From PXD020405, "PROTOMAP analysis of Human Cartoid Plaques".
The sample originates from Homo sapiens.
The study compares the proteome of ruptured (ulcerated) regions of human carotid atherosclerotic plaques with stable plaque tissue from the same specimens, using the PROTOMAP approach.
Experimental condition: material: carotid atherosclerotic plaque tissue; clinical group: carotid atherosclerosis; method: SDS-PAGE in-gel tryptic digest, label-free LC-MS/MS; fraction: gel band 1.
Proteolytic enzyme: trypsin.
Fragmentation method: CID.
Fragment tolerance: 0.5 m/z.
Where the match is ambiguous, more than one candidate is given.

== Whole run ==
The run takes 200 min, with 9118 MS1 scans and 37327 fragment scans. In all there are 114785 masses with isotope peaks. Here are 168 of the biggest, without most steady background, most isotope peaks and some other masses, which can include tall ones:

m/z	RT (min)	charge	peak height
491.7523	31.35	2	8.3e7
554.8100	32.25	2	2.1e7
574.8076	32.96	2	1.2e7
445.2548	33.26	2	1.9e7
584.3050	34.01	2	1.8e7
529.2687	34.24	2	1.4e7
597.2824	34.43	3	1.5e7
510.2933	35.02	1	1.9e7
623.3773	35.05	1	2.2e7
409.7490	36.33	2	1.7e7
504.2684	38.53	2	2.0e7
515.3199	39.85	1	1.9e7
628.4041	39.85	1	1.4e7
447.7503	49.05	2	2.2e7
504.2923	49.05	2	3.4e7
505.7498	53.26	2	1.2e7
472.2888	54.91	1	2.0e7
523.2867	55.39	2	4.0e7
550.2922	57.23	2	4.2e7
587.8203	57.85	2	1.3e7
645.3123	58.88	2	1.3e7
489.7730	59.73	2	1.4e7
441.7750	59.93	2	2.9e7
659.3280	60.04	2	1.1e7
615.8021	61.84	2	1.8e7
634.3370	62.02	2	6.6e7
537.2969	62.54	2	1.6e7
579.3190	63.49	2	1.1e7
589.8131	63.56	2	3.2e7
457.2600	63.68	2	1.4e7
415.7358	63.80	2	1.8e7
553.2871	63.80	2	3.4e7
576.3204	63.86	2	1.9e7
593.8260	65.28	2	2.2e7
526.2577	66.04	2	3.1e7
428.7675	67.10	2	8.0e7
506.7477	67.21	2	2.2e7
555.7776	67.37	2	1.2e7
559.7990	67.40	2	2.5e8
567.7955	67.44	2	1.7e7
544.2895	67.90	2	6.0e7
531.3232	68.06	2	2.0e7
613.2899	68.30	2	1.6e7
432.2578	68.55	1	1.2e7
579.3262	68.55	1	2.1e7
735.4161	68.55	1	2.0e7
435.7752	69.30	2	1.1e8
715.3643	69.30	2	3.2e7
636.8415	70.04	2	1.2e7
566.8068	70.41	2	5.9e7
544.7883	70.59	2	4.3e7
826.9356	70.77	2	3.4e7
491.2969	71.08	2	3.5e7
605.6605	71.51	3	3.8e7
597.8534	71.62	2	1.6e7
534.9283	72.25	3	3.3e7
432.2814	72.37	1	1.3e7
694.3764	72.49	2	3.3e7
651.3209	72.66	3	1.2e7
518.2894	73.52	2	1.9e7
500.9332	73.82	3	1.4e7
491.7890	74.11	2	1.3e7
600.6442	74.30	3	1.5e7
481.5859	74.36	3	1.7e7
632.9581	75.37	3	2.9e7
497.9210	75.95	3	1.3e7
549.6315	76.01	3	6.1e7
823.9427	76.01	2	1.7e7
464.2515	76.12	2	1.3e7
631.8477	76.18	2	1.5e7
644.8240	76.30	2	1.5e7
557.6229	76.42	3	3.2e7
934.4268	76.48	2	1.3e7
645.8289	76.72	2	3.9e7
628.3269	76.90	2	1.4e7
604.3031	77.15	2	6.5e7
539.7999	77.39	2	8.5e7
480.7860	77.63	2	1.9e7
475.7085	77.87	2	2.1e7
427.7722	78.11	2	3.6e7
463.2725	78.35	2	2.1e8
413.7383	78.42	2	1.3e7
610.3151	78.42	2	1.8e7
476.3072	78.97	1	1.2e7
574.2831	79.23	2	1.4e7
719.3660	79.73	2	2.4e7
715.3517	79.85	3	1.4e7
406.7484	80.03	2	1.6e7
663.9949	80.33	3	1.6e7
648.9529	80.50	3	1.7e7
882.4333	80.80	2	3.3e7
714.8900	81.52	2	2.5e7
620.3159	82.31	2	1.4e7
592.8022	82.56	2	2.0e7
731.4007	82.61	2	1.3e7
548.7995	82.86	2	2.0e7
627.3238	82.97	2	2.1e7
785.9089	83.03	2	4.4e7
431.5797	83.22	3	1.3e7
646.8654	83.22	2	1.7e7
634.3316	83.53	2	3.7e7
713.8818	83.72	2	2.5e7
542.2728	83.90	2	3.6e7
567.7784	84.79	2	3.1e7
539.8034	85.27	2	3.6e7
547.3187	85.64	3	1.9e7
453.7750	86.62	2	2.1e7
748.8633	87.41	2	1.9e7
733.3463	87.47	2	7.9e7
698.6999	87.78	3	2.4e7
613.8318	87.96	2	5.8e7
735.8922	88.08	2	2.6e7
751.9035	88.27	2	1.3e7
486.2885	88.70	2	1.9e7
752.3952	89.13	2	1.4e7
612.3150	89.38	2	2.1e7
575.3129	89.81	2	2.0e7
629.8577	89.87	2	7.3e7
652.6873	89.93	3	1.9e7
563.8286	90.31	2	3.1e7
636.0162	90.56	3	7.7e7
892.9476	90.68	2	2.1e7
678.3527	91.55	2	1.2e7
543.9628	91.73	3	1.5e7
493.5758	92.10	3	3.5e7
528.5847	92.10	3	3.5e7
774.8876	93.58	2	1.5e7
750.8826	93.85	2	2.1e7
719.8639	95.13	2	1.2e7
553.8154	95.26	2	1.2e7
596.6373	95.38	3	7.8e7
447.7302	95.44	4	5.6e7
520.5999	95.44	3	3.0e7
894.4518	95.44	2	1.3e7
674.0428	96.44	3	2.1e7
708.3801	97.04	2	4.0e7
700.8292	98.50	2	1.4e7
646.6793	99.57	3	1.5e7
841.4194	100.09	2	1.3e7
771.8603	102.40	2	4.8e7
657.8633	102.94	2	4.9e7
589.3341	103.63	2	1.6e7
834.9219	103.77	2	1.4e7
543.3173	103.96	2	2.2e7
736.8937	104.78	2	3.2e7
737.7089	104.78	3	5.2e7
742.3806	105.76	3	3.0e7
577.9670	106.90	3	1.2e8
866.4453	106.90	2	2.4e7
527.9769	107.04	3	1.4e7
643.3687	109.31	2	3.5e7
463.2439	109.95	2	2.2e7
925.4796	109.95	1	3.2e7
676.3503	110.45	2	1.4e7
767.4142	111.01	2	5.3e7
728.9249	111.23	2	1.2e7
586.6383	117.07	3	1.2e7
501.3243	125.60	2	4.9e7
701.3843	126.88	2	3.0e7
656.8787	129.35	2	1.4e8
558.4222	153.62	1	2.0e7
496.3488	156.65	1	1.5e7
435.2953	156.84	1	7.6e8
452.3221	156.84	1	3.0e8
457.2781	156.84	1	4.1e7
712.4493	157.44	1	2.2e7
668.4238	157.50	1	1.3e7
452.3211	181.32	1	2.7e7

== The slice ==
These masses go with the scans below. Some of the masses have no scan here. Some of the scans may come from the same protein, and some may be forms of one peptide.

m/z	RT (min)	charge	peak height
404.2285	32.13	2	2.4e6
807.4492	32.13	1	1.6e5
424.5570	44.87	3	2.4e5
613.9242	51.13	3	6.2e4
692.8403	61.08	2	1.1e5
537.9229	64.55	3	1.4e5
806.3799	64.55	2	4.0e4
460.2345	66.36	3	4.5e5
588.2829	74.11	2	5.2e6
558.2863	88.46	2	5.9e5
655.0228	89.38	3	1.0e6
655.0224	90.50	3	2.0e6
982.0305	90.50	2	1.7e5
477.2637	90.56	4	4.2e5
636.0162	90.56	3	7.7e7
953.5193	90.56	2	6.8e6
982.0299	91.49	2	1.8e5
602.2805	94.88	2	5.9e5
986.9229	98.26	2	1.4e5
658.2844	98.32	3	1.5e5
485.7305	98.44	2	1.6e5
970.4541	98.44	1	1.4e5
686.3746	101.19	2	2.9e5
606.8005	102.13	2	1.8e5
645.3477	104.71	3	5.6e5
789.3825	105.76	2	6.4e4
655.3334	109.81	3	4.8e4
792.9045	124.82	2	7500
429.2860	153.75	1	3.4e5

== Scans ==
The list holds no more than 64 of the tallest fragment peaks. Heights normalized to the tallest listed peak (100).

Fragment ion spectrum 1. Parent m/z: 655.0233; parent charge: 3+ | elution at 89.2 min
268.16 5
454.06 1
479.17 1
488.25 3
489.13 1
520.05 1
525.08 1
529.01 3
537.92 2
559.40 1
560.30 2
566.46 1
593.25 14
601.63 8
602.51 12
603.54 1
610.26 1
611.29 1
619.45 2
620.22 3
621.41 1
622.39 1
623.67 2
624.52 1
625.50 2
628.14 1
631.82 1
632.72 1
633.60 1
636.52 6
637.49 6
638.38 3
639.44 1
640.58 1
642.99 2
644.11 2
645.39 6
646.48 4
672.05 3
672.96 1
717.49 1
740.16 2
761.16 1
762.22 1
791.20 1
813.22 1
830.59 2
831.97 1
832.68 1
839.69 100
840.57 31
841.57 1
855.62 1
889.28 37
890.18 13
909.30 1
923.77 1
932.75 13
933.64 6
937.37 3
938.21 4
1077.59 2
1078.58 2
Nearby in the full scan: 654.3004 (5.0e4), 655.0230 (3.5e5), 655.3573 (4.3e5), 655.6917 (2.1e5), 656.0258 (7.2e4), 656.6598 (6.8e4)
Candidates, best first:
  VSVPTHPE[+57.0215]AVGDASLTVVK (prob. 0.55)
  VSVPTH[+57.0215]PEAVGDASLTVVK (prob. 0.15)
  anything else (prob. 0.30)
From: Versican core protein (VCAN, P13611), if the peptide is right
Peaks accounted for (first sequence):
b3-H2O	268.16
b10-H2O++	529.01
b10++	537.92
y17+++ or a6	593.25
y13++	672.05
y16++	839.69
y17++	889.28
y18++	932.75

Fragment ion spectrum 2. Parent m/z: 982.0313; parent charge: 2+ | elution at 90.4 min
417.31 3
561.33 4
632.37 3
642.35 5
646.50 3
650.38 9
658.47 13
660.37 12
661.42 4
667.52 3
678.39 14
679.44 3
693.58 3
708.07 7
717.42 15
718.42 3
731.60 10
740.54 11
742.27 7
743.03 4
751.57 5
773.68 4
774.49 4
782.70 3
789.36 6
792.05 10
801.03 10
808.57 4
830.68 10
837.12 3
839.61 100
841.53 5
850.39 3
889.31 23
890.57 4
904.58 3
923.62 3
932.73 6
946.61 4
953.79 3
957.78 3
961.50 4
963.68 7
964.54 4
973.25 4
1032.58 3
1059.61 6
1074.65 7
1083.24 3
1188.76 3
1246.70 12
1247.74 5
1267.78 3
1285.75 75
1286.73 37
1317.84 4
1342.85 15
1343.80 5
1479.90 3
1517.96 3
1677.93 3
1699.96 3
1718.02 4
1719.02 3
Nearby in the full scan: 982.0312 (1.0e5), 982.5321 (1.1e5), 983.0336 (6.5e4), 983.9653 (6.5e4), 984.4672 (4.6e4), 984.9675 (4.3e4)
Candidates, best first:
  VSVPTH[+57.0215]PEAVGDASLTVVK (prob. 0.90)
From: Versican core protein (VCAN, P13611)
Peaks accounted for:
y6	646.50
a6	650.38
b6-H2O	660.37
b6-H2O iso1	661.42
b6	678.39
b6 iso1	679.44
y7	717.42
y7 iso1	718.42
y14-H2O++	731.60
y14++	740.54
b16-H2O++	801.03
y16-H2O++	830.68
y16++	839.61
y17++ or y9	889.31
b8	904.58
y18++	932.73
p-H2O++	973.25
y11	1059.61
b10	1074.65
y12	1188.76
b12	1246.70
b12 iso1	1247.74
y13-H2O	1267.78
y13	1285.75
y13 iso1	1286.73
b13	1317.84
y14	1479.90
b15	1517.96
y16	1677.93
b17-H2O	1699.96
b17	1718.02
b17 iso1	1719.02

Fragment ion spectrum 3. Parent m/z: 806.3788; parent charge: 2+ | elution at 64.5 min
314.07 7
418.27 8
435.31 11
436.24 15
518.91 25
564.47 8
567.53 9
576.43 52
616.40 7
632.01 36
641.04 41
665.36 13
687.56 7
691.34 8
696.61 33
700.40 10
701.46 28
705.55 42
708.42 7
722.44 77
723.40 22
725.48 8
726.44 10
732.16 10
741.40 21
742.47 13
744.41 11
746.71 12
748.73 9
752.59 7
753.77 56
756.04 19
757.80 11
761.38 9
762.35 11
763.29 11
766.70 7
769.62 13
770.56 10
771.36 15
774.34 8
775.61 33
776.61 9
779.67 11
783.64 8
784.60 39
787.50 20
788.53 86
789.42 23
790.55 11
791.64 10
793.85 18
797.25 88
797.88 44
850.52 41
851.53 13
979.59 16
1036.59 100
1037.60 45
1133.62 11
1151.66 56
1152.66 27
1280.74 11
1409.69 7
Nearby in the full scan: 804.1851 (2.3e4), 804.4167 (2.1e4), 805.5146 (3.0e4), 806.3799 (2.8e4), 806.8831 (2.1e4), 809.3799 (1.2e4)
Candidates, best first:
  TTEEN[+0.9840]GEKGTEIFR (prob. 0.98)
From: Inter-alpha-trypsin inhibitor heavy chain H5 (ITIH5, Q86UX2)
Peaks accounted for:
b3-H2O	314.07
y3-NH3	418.27
y3	435.31
y9++	518.91
y4	564.47
y10++ or b5	576.43
b6-NH3	616.40
y11++	641.04
y5	665.36
y12++	705.55
y6	722.44
y6 iso1	723.40
b7-H2O	744.41
y13++	756.04
b7	762.35
p-H2O++	797.25
y7	850.52
y7 iso1	851.53
y8	979.59
y9	1036.59
y9 iso1	1037.60
y10-H2O	1133.62
y10	1151.66
y10 iso1	1152.66
y11	1280.74

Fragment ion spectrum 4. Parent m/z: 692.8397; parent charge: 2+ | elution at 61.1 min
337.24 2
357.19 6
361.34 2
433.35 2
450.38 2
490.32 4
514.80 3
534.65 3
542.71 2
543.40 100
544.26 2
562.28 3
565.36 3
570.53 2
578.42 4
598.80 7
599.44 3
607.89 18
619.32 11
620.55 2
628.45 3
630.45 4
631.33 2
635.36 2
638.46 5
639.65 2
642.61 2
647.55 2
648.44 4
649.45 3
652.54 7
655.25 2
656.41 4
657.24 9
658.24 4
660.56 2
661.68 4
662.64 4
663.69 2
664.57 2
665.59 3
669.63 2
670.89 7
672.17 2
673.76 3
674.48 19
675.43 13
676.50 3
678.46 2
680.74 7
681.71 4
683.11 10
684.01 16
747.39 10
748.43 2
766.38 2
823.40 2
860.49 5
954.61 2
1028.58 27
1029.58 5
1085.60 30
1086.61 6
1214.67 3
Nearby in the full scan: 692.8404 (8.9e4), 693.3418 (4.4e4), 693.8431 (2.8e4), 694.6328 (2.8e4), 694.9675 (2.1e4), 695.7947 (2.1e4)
Candidates, best first:
  AVEPQLQEEE[+57.0215]R (prob. 0.50)
  AVEPQLQEE[+57.0215]ER (prob. 0.15)
  AVEPQLQE[+57.0215]EER (prob. 0.10)
  anything else (prob. 0.25)
From: Phospholipid transfer protein (PLTP, P55058), if the peptide is right
Peaks accounted for (first sequence):
y2	361.34
y3	490.32
y8++	543.40
y9++	607.89
y4	619.32
b6	638.46
b6 iso1	639.65
y10++	657.24
p-H2O++	684.01
y5	747.39
b7	766.38
y6	860.49
y8	1085.60
y8 iso1	1086.61
y9	1214.67

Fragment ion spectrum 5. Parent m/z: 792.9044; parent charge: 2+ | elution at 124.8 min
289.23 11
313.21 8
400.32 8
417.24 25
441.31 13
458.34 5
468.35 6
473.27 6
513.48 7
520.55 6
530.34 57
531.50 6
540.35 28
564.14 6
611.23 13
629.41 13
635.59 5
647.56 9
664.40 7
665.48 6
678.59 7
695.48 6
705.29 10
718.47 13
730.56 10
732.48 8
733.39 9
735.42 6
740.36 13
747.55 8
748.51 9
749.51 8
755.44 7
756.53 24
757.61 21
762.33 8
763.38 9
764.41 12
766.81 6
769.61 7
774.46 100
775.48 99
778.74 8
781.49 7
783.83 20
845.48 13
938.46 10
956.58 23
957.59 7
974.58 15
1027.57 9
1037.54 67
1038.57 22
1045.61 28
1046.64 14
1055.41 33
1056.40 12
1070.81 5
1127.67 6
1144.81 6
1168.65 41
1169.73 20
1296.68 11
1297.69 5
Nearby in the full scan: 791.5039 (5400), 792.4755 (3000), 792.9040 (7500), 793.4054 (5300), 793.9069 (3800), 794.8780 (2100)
Candidates, best first:
  [+27.9949]-NVAQVAEDTVLQNR (prob. 0.90)
From: Talin-2 (TLN2, Q9Y4G6)
Peaks accounted for:
y2	289.23
b3	313.21
y3-NH3	400.32
y3	417.24
b4	441.31
y4	530.34
y4 iso1	531.50
b5	540.35
b6	611.23
y5	629.41
y6	730.56
b7	740.36
p-H2O++	783.83
y7	845.48
b9-H2O	938.46
b9 or y8-H2O	956.58
y8	974.58
y9-H2O or a10	1027.57
b10-H2O	1037.54
b10-H2O iso1	1038.57
y9	1045.61
y9 iso1	1046.64
b10	1055.41
b10 iso1	1056.40
y10-NH3	1127.67
b11	1168.65
b11 iso1	1169.73
b12	1296.68
b12 iso1	1297.69

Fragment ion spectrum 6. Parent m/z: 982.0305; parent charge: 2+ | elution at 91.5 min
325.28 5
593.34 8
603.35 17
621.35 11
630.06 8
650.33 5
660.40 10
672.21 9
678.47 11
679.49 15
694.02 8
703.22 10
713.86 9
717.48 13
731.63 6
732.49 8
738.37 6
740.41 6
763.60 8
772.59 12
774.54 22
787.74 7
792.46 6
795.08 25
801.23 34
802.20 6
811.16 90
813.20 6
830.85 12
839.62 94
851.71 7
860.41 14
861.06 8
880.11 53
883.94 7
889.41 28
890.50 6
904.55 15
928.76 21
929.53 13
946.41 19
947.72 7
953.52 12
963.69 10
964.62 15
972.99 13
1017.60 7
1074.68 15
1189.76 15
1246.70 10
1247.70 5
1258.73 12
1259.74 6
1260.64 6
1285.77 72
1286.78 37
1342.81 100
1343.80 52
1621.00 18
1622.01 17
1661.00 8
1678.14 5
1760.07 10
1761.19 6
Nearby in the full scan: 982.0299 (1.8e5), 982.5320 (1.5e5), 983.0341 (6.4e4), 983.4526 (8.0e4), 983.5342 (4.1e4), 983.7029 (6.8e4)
Candidates, best first:
  VSVPTHPEAVGDASLTVVK[+57.0215] (prob. 0.35)
  anything else (prob. 0.65)
From: Versican core protein (VCAN, P13611), if the peptide is right
Peaks accounted for:
a6	593.34
b6-H2O	603.35
b6	621.35
y13++	672.21
y6	703.22
y14++	740.41
y7	774.54
y16++	839.62
y8 or y17++	889.41
y9	946.41
p-H2O++	972.99
b10	1017.60
b11	1074.68
b12	1189.76
b13	1260.64
y13	1342.81
y13 iso1	1343.80
y16	1678.14
b18	1760.07
b18 iso1	1761.19

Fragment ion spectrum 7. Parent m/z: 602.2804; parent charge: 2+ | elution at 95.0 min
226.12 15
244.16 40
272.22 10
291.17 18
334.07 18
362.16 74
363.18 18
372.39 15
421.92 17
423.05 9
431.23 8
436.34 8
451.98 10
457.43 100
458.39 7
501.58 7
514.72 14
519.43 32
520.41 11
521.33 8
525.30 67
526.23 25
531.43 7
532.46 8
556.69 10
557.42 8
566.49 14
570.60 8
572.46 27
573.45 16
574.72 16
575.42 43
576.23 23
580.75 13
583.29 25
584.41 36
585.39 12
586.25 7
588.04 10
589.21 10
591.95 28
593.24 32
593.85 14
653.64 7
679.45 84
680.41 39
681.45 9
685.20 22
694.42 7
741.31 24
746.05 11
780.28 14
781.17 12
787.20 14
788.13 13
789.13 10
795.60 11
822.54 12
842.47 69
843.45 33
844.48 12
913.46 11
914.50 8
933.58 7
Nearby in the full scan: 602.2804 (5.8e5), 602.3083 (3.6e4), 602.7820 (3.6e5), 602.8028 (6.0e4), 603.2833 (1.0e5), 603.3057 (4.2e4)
Candidates, best first:
  [+27.9949]-FDAYC[+57.0215]FKPK (prob. 0.90)
From: Versican core protein (VCAN, P13611)
Peaks accounted for:
y2-H2O	226.12
y2	244.16
b2	291.17
b3	362.16
b3 iso1	363.18
y3	372.39
y6++	421.92
y7++	457.43
y4	519.43
y4 iso1	520.41
b4	525.30
b4 iso1	526.23
p-H2O++	593.24
y5	679.45
y5 iso1	680.41
b5	685.20
y6	842.47
y6 iso1	843.45
y7	913.46
y7 iso1	914.50

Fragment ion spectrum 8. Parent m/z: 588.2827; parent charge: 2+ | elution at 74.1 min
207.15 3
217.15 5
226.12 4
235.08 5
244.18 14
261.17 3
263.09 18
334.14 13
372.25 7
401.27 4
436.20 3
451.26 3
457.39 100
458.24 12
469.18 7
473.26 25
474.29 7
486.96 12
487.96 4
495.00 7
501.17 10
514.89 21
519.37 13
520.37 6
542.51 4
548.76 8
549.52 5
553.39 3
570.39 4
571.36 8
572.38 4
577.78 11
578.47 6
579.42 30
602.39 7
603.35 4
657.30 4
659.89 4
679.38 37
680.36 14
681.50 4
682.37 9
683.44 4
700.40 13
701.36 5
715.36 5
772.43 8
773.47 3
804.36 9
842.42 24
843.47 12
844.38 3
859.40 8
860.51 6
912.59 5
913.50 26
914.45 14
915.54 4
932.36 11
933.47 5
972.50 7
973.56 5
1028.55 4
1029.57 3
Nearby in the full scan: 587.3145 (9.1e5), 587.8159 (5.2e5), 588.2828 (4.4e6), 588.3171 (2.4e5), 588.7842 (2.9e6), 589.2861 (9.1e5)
Relative to scan 7, this peptide measures about 28.00 Da lighter. Shared peaks include scan 7's y2, y3, y4, y5, y6, y7 and y7++. Moved by the same mass: that scan's b2 to 263.09, b3 to 334.14, b5 to 657.30.
Candidates, best first:
  FDAYC[+57.0215]FKPK (prob. 0.99)
From: Versican core protein (VCAN, P13611)
Peaks accounted for:
y2-H2O	226.12
a2	235.08
y2	244.18
b2	263.09
b3	334.14
y3	372.25
y7++	457.39
a4	469.18
y8++	514.89
y4	519.37
p-H2O++	579.42
b5	657.30
y5	679.38
y5 iso1	680.36
b6	804.36
y6	842.42
y6 iso1	843.47
y7	913.50
y7 iso1	914.45
b7	932.36
b7 iso1	933.47
y8	1028.55

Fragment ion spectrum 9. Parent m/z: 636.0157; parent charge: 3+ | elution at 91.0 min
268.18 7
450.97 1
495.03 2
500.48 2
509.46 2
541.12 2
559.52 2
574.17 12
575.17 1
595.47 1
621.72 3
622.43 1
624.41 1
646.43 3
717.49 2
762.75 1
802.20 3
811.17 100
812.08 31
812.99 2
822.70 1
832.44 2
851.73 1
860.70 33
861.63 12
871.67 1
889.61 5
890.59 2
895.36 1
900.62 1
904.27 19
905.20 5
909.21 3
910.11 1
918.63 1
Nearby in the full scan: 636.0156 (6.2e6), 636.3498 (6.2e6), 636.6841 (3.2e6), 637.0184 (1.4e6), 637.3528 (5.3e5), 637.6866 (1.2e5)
Against scan 2, the neutral mass is about 57.02 Da lighter. The peaks in common include that scan's y6 and y7. Moved by the same mass, divided by the ion's charge: scan 2's y16++ to 811.17, y18++ to 904.27.
Candidates, best first:
  VSVPTHPEAVGDASLTVVK (prob. 0.99)
From: Versican core protein (VCAN, P13611)
Peaks accounted for:
b3-H2O	268.18
y10++	495.03
y17+++	574.17
y6	646.43
y7	717.49
y16-H2O++	802.20
y16++	811.17
y17++	860.70
y9	889.61
y9 iso1	890.59
y18++	904.27

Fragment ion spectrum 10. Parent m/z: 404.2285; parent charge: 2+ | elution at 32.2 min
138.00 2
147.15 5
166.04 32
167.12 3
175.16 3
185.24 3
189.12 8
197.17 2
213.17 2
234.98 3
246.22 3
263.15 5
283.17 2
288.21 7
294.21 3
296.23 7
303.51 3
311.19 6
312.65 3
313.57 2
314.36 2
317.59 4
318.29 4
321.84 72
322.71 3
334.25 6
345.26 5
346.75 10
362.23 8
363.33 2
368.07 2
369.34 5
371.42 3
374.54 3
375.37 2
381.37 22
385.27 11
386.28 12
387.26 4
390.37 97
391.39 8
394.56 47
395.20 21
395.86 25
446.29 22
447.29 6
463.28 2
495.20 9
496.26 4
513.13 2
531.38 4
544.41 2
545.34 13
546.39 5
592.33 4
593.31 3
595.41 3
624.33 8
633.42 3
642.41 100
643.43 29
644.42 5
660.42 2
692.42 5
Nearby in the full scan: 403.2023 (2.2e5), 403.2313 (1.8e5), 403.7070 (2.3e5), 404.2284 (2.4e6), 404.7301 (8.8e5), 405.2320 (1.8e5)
Candidates, best first:
  [+27.9949]-HPVTVAR (prob. 0.85)
  anything else (prob. 0.15)
From: Versican core protein (VCAN, P13611)
Peaks accounted for:
a1	138.00
b1	166.04
y1	175.16
y2	246.22
b2	263.15
y6++	321.84
a3	334.25
y3	345.26
b3	362.23
b3 iso1	363.33
p-H2O++	395.20
y4	446.29
y4 iso1	447.29
b4	463.28
y5	545.34
y5 iso1	546.39
b6	633.42
y6	642.41
y6 iso1	643.43

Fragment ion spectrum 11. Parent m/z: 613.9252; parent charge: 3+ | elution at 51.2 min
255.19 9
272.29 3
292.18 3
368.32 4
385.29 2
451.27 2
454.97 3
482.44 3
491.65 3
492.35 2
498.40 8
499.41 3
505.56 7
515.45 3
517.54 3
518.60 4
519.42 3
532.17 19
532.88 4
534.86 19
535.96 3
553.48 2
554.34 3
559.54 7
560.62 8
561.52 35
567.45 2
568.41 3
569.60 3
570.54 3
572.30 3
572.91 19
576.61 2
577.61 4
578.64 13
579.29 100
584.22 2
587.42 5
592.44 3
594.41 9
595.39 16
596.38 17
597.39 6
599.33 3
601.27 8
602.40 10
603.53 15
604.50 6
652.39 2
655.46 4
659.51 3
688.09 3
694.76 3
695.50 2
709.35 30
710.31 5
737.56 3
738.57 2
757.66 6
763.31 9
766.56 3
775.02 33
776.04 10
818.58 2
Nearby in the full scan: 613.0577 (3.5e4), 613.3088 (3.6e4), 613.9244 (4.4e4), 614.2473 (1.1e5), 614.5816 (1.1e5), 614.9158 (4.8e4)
Candidates, best first:
  YQC[+57.0215]AC[+71.0371]NPGYHSTPDR (prob. 0.35)
  anything else (prob. 0.65)
From: Fibrillin-1 (FBN1, P35555), if the peptide is right
Peaks accounted for:
b2	292.18
y13++	775.02

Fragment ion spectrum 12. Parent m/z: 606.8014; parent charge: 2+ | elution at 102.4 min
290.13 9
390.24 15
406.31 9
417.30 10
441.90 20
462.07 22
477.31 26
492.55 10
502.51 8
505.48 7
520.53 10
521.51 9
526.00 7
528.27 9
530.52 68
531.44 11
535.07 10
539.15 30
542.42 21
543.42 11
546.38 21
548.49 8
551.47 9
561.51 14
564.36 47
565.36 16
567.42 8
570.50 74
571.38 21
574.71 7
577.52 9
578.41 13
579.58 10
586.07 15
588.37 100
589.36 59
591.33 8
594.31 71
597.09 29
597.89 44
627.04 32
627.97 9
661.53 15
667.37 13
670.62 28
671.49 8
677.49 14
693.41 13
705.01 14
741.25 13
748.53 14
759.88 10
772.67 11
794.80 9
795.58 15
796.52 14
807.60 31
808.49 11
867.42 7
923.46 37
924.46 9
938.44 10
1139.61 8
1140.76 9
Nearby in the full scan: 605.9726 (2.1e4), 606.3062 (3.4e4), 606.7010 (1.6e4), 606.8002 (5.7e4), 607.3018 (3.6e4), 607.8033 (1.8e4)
Candidates, best first:
  [+27.9949]-YTLNFEAAQK (prob. 0.40)
  anything else (prob. 0.60)
From: Versican core protein (VCAN, P13611), if the peptide is right
Peaks accounted for:
b3	406.31
y4	417.30
y5-H2O	528.27
y5	546.38
p-H2O++	597.89
b5	667.37
y6	693.41
y7	807.60
y7 iso1	808.49
b7	867.42
b8	938.44

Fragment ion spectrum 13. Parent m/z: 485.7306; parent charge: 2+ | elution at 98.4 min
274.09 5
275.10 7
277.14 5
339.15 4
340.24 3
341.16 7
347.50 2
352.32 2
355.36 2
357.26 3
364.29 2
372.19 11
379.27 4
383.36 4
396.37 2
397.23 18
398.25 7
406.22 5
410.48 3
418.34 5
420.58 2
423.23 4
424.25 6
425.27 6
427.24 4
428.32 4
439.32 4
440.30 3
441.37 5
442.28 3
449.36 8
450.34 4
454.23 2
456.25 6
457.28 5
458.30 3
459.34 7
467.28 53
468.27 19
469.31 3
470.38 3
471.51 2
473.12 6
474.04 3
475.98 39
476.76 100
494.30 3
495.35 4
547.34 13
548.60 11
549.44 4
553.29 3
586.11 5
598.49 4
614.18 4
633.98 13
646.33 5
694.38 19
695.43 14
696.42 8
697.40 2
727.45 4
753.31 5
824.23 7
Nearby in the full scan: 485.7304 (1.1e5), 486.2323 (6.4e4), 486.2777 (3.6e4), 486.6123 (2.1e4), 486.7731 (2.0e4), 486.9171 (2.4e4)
Candidates, best first:
  [+27.9949]-FTFEEAAK (prob. 0.85)
  anything else (prob. 0.15)
From: Versican core protein (VCAN, P13611)
Peaks accounted for:
b2	277.14
b3-H2O	406.22
y4	418.34
b3	424.25
p-H2O++	476.76
y5	547.34
b4	553.29
y6	694.38
b6	753.31

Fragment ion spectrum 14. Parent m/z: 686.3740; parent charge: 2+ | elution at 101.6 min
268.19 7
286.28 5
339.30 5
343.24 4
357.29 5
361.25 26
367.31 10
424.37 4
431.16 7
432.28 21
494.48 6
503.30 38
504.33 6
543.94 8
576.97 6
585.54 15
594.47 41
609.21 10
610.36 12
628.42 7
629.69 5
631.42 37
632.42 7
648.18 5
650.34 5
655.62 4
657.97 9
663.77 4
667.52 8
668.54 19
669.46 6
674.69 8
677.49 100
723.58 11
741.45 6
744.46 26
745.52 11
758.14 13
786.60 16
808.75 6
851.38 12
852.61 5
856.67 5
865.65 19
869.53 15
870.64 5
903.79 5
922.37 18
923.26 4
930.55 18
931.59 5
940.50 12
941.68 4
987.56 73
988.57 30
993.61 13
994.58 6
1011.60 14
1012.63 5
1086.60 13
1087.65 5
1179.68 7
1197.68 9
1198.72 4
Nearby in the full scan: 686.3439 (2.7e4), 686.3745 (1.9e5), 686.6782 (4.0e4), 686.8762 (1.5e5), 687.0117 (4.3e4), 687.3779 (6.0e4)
Candidates, best first:
  LATVGE[+57.0215]LQAAWR (prob. 0.90)
From: Versican core protein (VCAN, P13611)
Peaks accounted for:
b3-H2O	268.19
b3	286.28
y2-H2O	343.24
a4	357.29
y2	361.25
b4-H2O	367.31
b5-H2O	424.37
y3	432.28
y8++	494.48
y4	503.30
y4 iso1	504.33
y9++	543.94
y10-H2O++	585.54
y10++	594.47
b6-H2O	610.36
b6	628.42
y5	631.42
y5 iso1	632.42
p-H2O++	677.49
b7	741.45
y6	744.46
y6 iso1	745.52
b8	869.53
b8 iso1	870.64
y7	930.55
y7 iso1	931.59
b9	940.50
b9 iso1	941.68
y8	987.56
y8 iso1	988.57
b10-H2O	993.61
b10	1011.60
b10 iso1	1012.63
y9	1086.60
y9 iso1	1087.65
b11-H2O	1179.68
b11	1197.68
b11 iso1	1198.72

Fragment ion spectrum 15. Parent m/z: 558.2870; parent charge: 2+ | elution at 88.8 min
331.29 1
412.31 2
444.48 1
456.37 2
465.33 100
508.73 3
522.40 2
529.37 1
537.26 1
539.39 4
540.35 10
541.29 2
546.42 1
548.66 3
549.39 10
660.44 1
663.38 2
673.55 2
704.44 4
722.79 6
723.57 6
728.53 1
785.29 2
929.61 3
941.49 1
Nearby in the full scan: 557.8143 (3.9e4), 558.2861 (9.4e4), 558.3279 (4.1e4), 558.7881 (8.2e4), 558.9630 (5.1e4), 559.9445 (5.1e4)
Candidates, best first:
  [+27.9949]-AQC[+57.0215]GGGLLGVR (prob. 0.40)
  anything else (prob. 0.60)
From: Versican core protein (VCAN, P13611), if the peptide is right
Peaks accounted for:
y3	331.29
y10++	508.73
y5-H2O	539.39
y5-NH3	540.35
p-H2O++	549.39
b10	941.49

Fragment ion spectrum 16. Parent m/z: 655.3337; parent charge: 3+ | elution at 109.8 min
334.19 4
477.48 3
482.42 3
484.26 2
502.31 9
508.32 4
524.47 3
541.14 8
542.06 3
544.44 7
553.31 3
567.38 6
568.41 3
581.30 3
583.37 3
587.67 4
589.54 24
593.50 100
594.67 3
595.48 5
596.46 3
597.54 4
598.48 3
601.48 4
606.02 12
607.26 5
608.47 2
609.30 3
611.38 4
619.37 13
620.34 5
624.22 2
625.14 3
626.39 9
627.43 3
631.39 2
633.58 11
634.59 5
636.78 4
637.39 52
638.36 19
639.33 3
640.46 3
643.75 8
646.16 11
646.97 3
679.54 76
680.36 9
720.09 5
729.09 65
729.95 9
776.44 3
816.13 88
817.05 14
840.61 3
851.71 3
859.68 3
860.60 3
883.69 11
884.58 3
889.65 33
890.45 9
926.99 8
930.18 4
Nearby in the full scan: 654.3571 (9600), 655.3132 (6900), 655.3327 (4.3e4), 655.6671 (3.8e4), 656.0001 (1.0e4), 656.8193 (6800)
Candidates, best first:
  DAFC[+71.0371]VFEQNQGLPLRR (prob. 0.90)
From: Amine oxidase [copper-containing] 3 (AOC3, Q16853)
Peaks accounted for:
b3	334.19
b4	508.32
y14+++	593.50
y10++	606.02
y5-NH3	637.39
y5-NH3 iso1	638.36
y11++	679.54
y12++	729.09
y13++	816.13
y14++	889.65

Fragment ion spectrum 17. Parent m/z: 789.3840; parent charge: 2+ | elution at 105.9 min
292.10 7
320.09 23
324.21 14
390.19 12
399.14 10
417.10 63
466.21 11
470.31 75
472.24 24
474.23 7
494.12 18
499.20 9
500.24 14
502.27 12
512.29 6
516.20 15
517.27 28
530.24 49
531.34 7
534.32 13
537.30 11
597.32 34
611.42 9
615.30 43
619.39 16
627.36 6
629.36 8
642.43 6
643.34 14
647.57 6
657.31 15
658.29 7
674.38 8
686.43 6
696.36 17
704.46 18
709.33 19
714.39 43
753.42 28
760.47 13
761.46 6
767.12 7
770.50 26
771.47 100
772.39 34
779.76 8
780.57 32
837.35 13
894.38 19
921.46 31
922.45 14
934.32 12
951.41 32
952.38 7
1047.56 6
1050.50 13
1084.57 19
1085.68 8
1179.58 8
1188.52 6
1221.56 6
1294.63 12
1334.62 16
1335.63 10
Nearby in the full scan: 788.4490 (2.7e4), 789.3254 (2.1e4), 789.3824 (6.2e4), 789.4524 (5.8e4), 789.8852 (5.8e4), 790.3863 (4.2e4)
Candidates, best first:
  GLIDEVNQD[+57.0215]FTNR (prob. 0.90)
From: Fibrinogen alpha chain (FGA, P02671)
Peaks accounted for:
y3	390.19
b4	399.14
a5	500.24
y4	537.30
b6	627.36
y11++	704.46
y5	709.33
p-H2O++	780.57
y6	837.35
y7-NH3	934.32
y7	951.41
y7 iso1	952.38
y8	1050.50
y9	1179.58
b10	1188.52
y10	1294.63

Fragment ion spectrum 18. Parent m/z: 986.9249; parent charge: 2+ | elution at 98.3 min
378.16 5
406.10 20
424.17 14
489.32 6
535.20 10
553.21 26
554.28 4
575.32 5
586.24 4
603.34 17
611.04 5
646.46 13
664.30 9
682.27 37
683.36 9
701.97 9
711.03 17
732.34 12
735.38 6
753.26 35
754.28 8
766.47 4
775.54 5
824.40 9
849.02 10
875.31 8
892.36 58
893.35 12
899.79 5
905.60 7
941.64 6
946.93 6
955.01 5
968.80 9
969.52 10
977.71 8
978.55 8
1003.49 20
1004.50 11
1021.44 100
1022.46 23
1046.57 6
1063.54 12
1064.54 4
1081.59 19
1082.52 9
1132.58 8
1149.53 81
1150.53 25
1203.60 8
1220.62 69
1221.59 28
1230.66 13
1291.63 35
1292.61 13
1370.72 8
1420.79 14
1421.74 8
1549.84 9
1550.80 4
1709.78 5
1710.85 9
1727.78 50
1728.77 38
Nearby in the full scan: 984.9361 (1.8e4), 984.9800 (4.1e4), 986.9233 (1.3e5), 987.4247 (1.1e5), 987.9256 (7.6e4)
Against scan 13, this peptide measures about 1002.39 Da heavier. The peaks in common include scan 13's b3, b4 and b6. Moved by the same mass: scan 13's y4 to 1420.79 (y12 here), y5 to 1549.84 (y13 here).
Candidates, best first:
  [+27.9949]-FTFEEAAKEC[+57.0215]ENQDAR (prob. 0.90)
From: Versican core protein (VCAN, P13611)
Peaks accounted for:
b3-H2O	406.10
b3	424.17
y4	489.32
b4-H2O	535.20
b4	553.21
b4 iso1	554.28
y9++	575.32
y5-NH3	586.24
y5	603.34
y10++	611.04
y11++	646.46
b5-H2O	664.30
b5	682.27
b5 iso1	683.36
y12-H2O++	701.97
y12++	711.03
y6	732.34
b6-H2O	735.38
b6	753.26
b6 iso1	754.28
y13-H2O++	766.47
y13++	775.54
b7	824.40
y14++	849.02
y7-NH3	875.31
y7	892.36
y7 iso1	893.35
p-H2O++	977.71
y8-H2O	1003.49
y8-H2O iso1	1004.50
y8	1021.44
y8 iso1	1022.46
b9-H2O	1063.54
b9	1081.59
b9 iso1	1082.52
y9-NH3	1132.58
y9	1149.53
y9 iso1	1150.53
y10-NH3	1203.60
y10	1220.62
y10 iso1	1221.59
y11	1291.63
y11 iso1	1292.61
b11	1370.72
y12	1420.79
y12 iso1	1421.74
y13	1549.84
y13 iso1	1550.80
b14-H2O	1709.78
b14	1727.78
b14 iso1	1728.77

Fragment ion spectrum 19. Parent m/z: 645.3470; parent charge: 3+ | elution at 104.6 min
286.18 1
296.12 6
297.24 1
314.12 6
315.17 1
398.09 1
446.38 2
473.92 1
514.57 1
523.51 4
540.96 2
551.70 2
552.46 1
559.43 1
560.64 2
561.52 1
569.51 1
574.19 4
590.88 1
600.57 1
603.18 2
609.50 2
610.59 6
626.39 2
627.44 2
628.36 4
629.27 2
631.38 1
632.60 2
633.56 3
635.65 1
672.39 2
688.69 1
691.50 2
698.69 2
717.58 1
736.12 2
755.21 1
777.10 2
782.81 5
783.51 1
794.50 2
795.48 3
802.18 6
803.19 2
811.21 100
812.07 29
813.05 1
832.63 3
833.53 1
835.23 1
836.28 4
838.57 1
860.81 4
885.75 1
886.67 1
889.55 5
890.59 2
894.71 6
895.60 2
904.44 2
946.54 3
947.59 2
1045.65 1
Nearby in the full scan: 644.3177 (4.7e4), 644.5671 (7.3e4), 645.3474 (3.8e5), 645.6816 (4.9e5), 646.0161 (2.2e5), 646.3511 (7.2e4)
Relative to scan 9, this peptide measures about 27.99 Da heavier. Shared peaks include scan 9's y9, y16++ and y17++.
Candidates, best first:
  [+27.9949]-VSVPTHPEAVGDASLTVVK (prob. 0.80)
  anything else (prob. 0.20)
From: Versican core protein (VCAN, P13611), if the peptide is right
Peaks accounted for:
b3-H2O	296.12
b3	314.12
y4	446.38
b10++	523.51
y6-H2O	628.36
y6-H2O iso1	629.27
b16++	795.48
y16++	811.21
y8	832.63
y8 iso1	833.53
y17++	860.81
y9	889.55
y9 iso1	890.59
b18++	894.71
b9	946.54
b9 iso1	947.59

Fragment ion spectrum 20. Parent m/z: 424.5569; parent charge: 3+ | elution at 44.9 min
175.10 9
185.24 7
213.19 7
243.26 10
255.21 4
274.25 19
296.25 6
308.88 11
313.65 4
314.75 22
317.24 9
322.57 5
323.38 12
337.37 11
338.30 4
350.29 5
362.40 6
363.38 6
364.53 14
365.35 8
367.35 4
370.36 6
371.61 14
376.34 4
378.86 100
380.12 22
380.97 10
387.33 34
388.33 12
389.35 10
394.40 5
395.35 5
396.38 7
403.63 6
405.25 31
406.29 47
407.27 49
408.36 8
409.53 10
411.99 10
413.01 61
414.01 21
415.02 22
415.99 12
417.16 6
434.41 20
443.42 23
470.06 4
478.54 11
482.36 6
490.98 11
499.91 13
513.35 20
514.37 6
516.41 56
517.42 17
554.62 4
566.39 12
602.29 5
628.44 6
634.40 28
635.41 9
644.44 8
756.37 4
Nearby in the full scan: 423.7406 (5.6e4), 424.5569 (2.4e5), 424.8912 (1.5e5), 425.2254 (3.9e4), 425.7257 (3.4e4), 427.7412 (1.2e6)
Candidates, best first:
  QEEQLQRQGR (prob. 0.35)
  anything else (prob. 0.65)
From: Galactosylgalactosylxylosylprotein 3-beta-glucuronosyltransferase 3 (B3GAT3, O94766), if the peptide is right
Peaks accounted for:
y1	175.10
b5++	314.75
b6++	378.86
b3	387.33
b3 iso1	388.33
y7++	443.42
y4	516.41
y4 iso1	517.42
b5	628.44
y5	644.44
b6	756.37

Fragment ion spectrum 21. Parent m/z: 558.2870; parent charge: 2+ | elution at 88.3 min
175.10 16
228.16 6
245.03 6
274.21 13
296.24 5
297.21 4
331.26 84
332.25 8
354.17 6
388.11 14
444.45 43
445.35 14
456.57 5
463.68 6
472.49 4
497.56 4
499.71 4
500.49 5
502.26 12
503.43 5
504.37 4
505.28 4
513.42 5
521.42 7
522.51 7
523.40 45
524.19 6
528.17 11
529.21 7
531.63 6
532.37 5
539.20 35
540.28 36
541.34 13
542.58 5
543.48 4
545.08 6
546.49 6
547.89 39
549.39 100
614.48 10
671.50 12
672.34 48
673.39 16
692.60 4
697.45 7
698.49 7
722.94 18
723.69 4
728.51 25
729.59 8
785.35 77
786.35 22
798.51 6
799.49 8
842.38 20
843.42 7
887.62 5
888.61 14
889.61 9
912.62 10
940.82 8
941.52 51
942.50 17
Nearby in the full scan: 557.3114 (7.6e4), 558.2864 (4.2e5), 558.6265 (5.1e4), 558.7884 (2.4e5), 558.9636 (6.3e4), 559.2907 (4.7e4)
Candidates, best first:
  [+27.9949]-AQC[+57.0215]GGGLLGVR (prob. 0.90)
From: Versican core protein (VCAN, P13611)
Peaks accounted for:
y1	175.10
b2	228.16
y2	274.21
y3	331.26
b3	388.11
y4	444.45
b5	502.26
b5 iso1	503.43
p-H2O++	549.39
y6	614.48
y7	671.50
b7	672.34
b7 iso1	673.39
y8	728.51
y8 iso1	729.59
b8	785.35
b8 iso1	786.35
b9	842.38
b9 iso1	843.42
y9	888.61
y9 iso1	889.61
b10	941.52
b10 iso1	942.50

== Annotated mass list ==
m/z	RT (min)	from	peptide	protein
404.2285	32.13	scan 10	[+27.9949]-HPVTVAR	VCAN
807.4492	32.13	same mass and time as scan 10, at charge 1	[+27.9949]-HPVTVAR	VCAN
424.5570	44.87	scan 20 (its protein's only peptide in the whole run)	QEEQLQRQGR (only a guess)	B3GAT3, if the peptide is right (rests on one peptide)
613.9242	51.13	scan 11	YQC[+57.0215]AC[+71.0371]NPGYHSTPDR (only a guess)	FBN1, if the peptide is right
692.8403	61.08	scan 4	AVEPQLQEEE[+57.0215]R (only a guess)	PLTP, if the peptide is right
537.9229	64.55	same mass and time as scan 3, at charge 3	TTEEN[+0.9840]GEKGTEIFR	ITIH5
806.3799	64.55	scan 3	TTEEN[+0.9840]GEKGTEIFR	ITIH5
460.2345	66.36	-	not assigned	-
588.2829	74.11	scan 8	FDAYC[+57.0215]FKPK	VCAN
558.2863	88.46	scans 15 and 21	[+27.9949]-AQC[+57.0215]GGGLLGVR	VCAN
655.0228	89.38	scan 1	VSVPTHPE[+57.0215]AVGDASLTVVK (uncertain)	VCAN, if the peptide is right
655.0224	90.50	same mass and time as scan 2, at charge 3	VSVPTH[+57.0215]PEAVGDASLTVVK	VCAN
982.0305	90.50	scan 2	VSVPTH[+57.0215]PEAVGDASLTVVK	VCAN
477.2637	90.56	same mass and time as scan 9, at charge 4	VSVPTHPEAVGDASLTVVK	VCAN
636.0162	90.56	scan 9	VSVPTHPEAVGDASLTVVK	VCAN
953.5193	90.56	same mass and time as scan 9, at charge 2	VSVPTHPEAVGDASLTVVK	VCAN
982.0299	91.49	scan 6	VSVPTHPEAVGDASLTVVK[+57.0215] (only a guess)	VCAN, if the peptide is right
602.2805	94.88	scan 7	[+27.9949]-FDAYC[+57.0215]FKPK	VCAN
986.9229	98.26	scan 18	[+27.9949]-FTFEEAAKEC[+57.0215]ENQDAR	VCAN
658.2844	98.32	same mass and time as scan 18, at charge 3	[+27.9949]-FTFEEAAKEC[+57.0215]ENQDAR	VCAN
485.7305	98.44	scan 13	[+27.9949]-FTFEEAAK	VCAN
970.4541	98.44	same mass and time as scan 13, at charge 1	[+27.9949]-FTFEEAAK	VCAN
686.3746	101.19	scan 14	LATVGE[+57.0215]LQAAWR	VCAN
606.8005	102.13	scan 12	[+27.9949]-YTLNFEAAQK (only a guess)	VCAN, if the peptide is right
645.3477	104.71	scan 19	[+27.9949]-VSVPTHPEAVGDASLTVVK (uncertain)	VCAN, if the peptide is right
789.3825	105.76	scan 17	GLIDEVNQD[+57.0215]FTNR	FGA
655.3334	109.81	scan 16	DAFC[+71.0371]VFEQNQGLPLRR	AOC3
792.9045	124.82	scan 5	[+27.9949]-NVAQVAEDTVLQNR	TLN2
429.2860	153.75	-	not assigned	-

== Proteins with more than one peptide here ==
- Scans 2, 7, 8, 9, 10, 13, 14, 18 and 21: 7 peptides of Versican core protein (VCAN, P13611). These scans cover residues 101-119, 261-288, 306-323 and 341-349 of its 3396 residues. Scans 1, 6, 12, 15 and 19 may belong here too.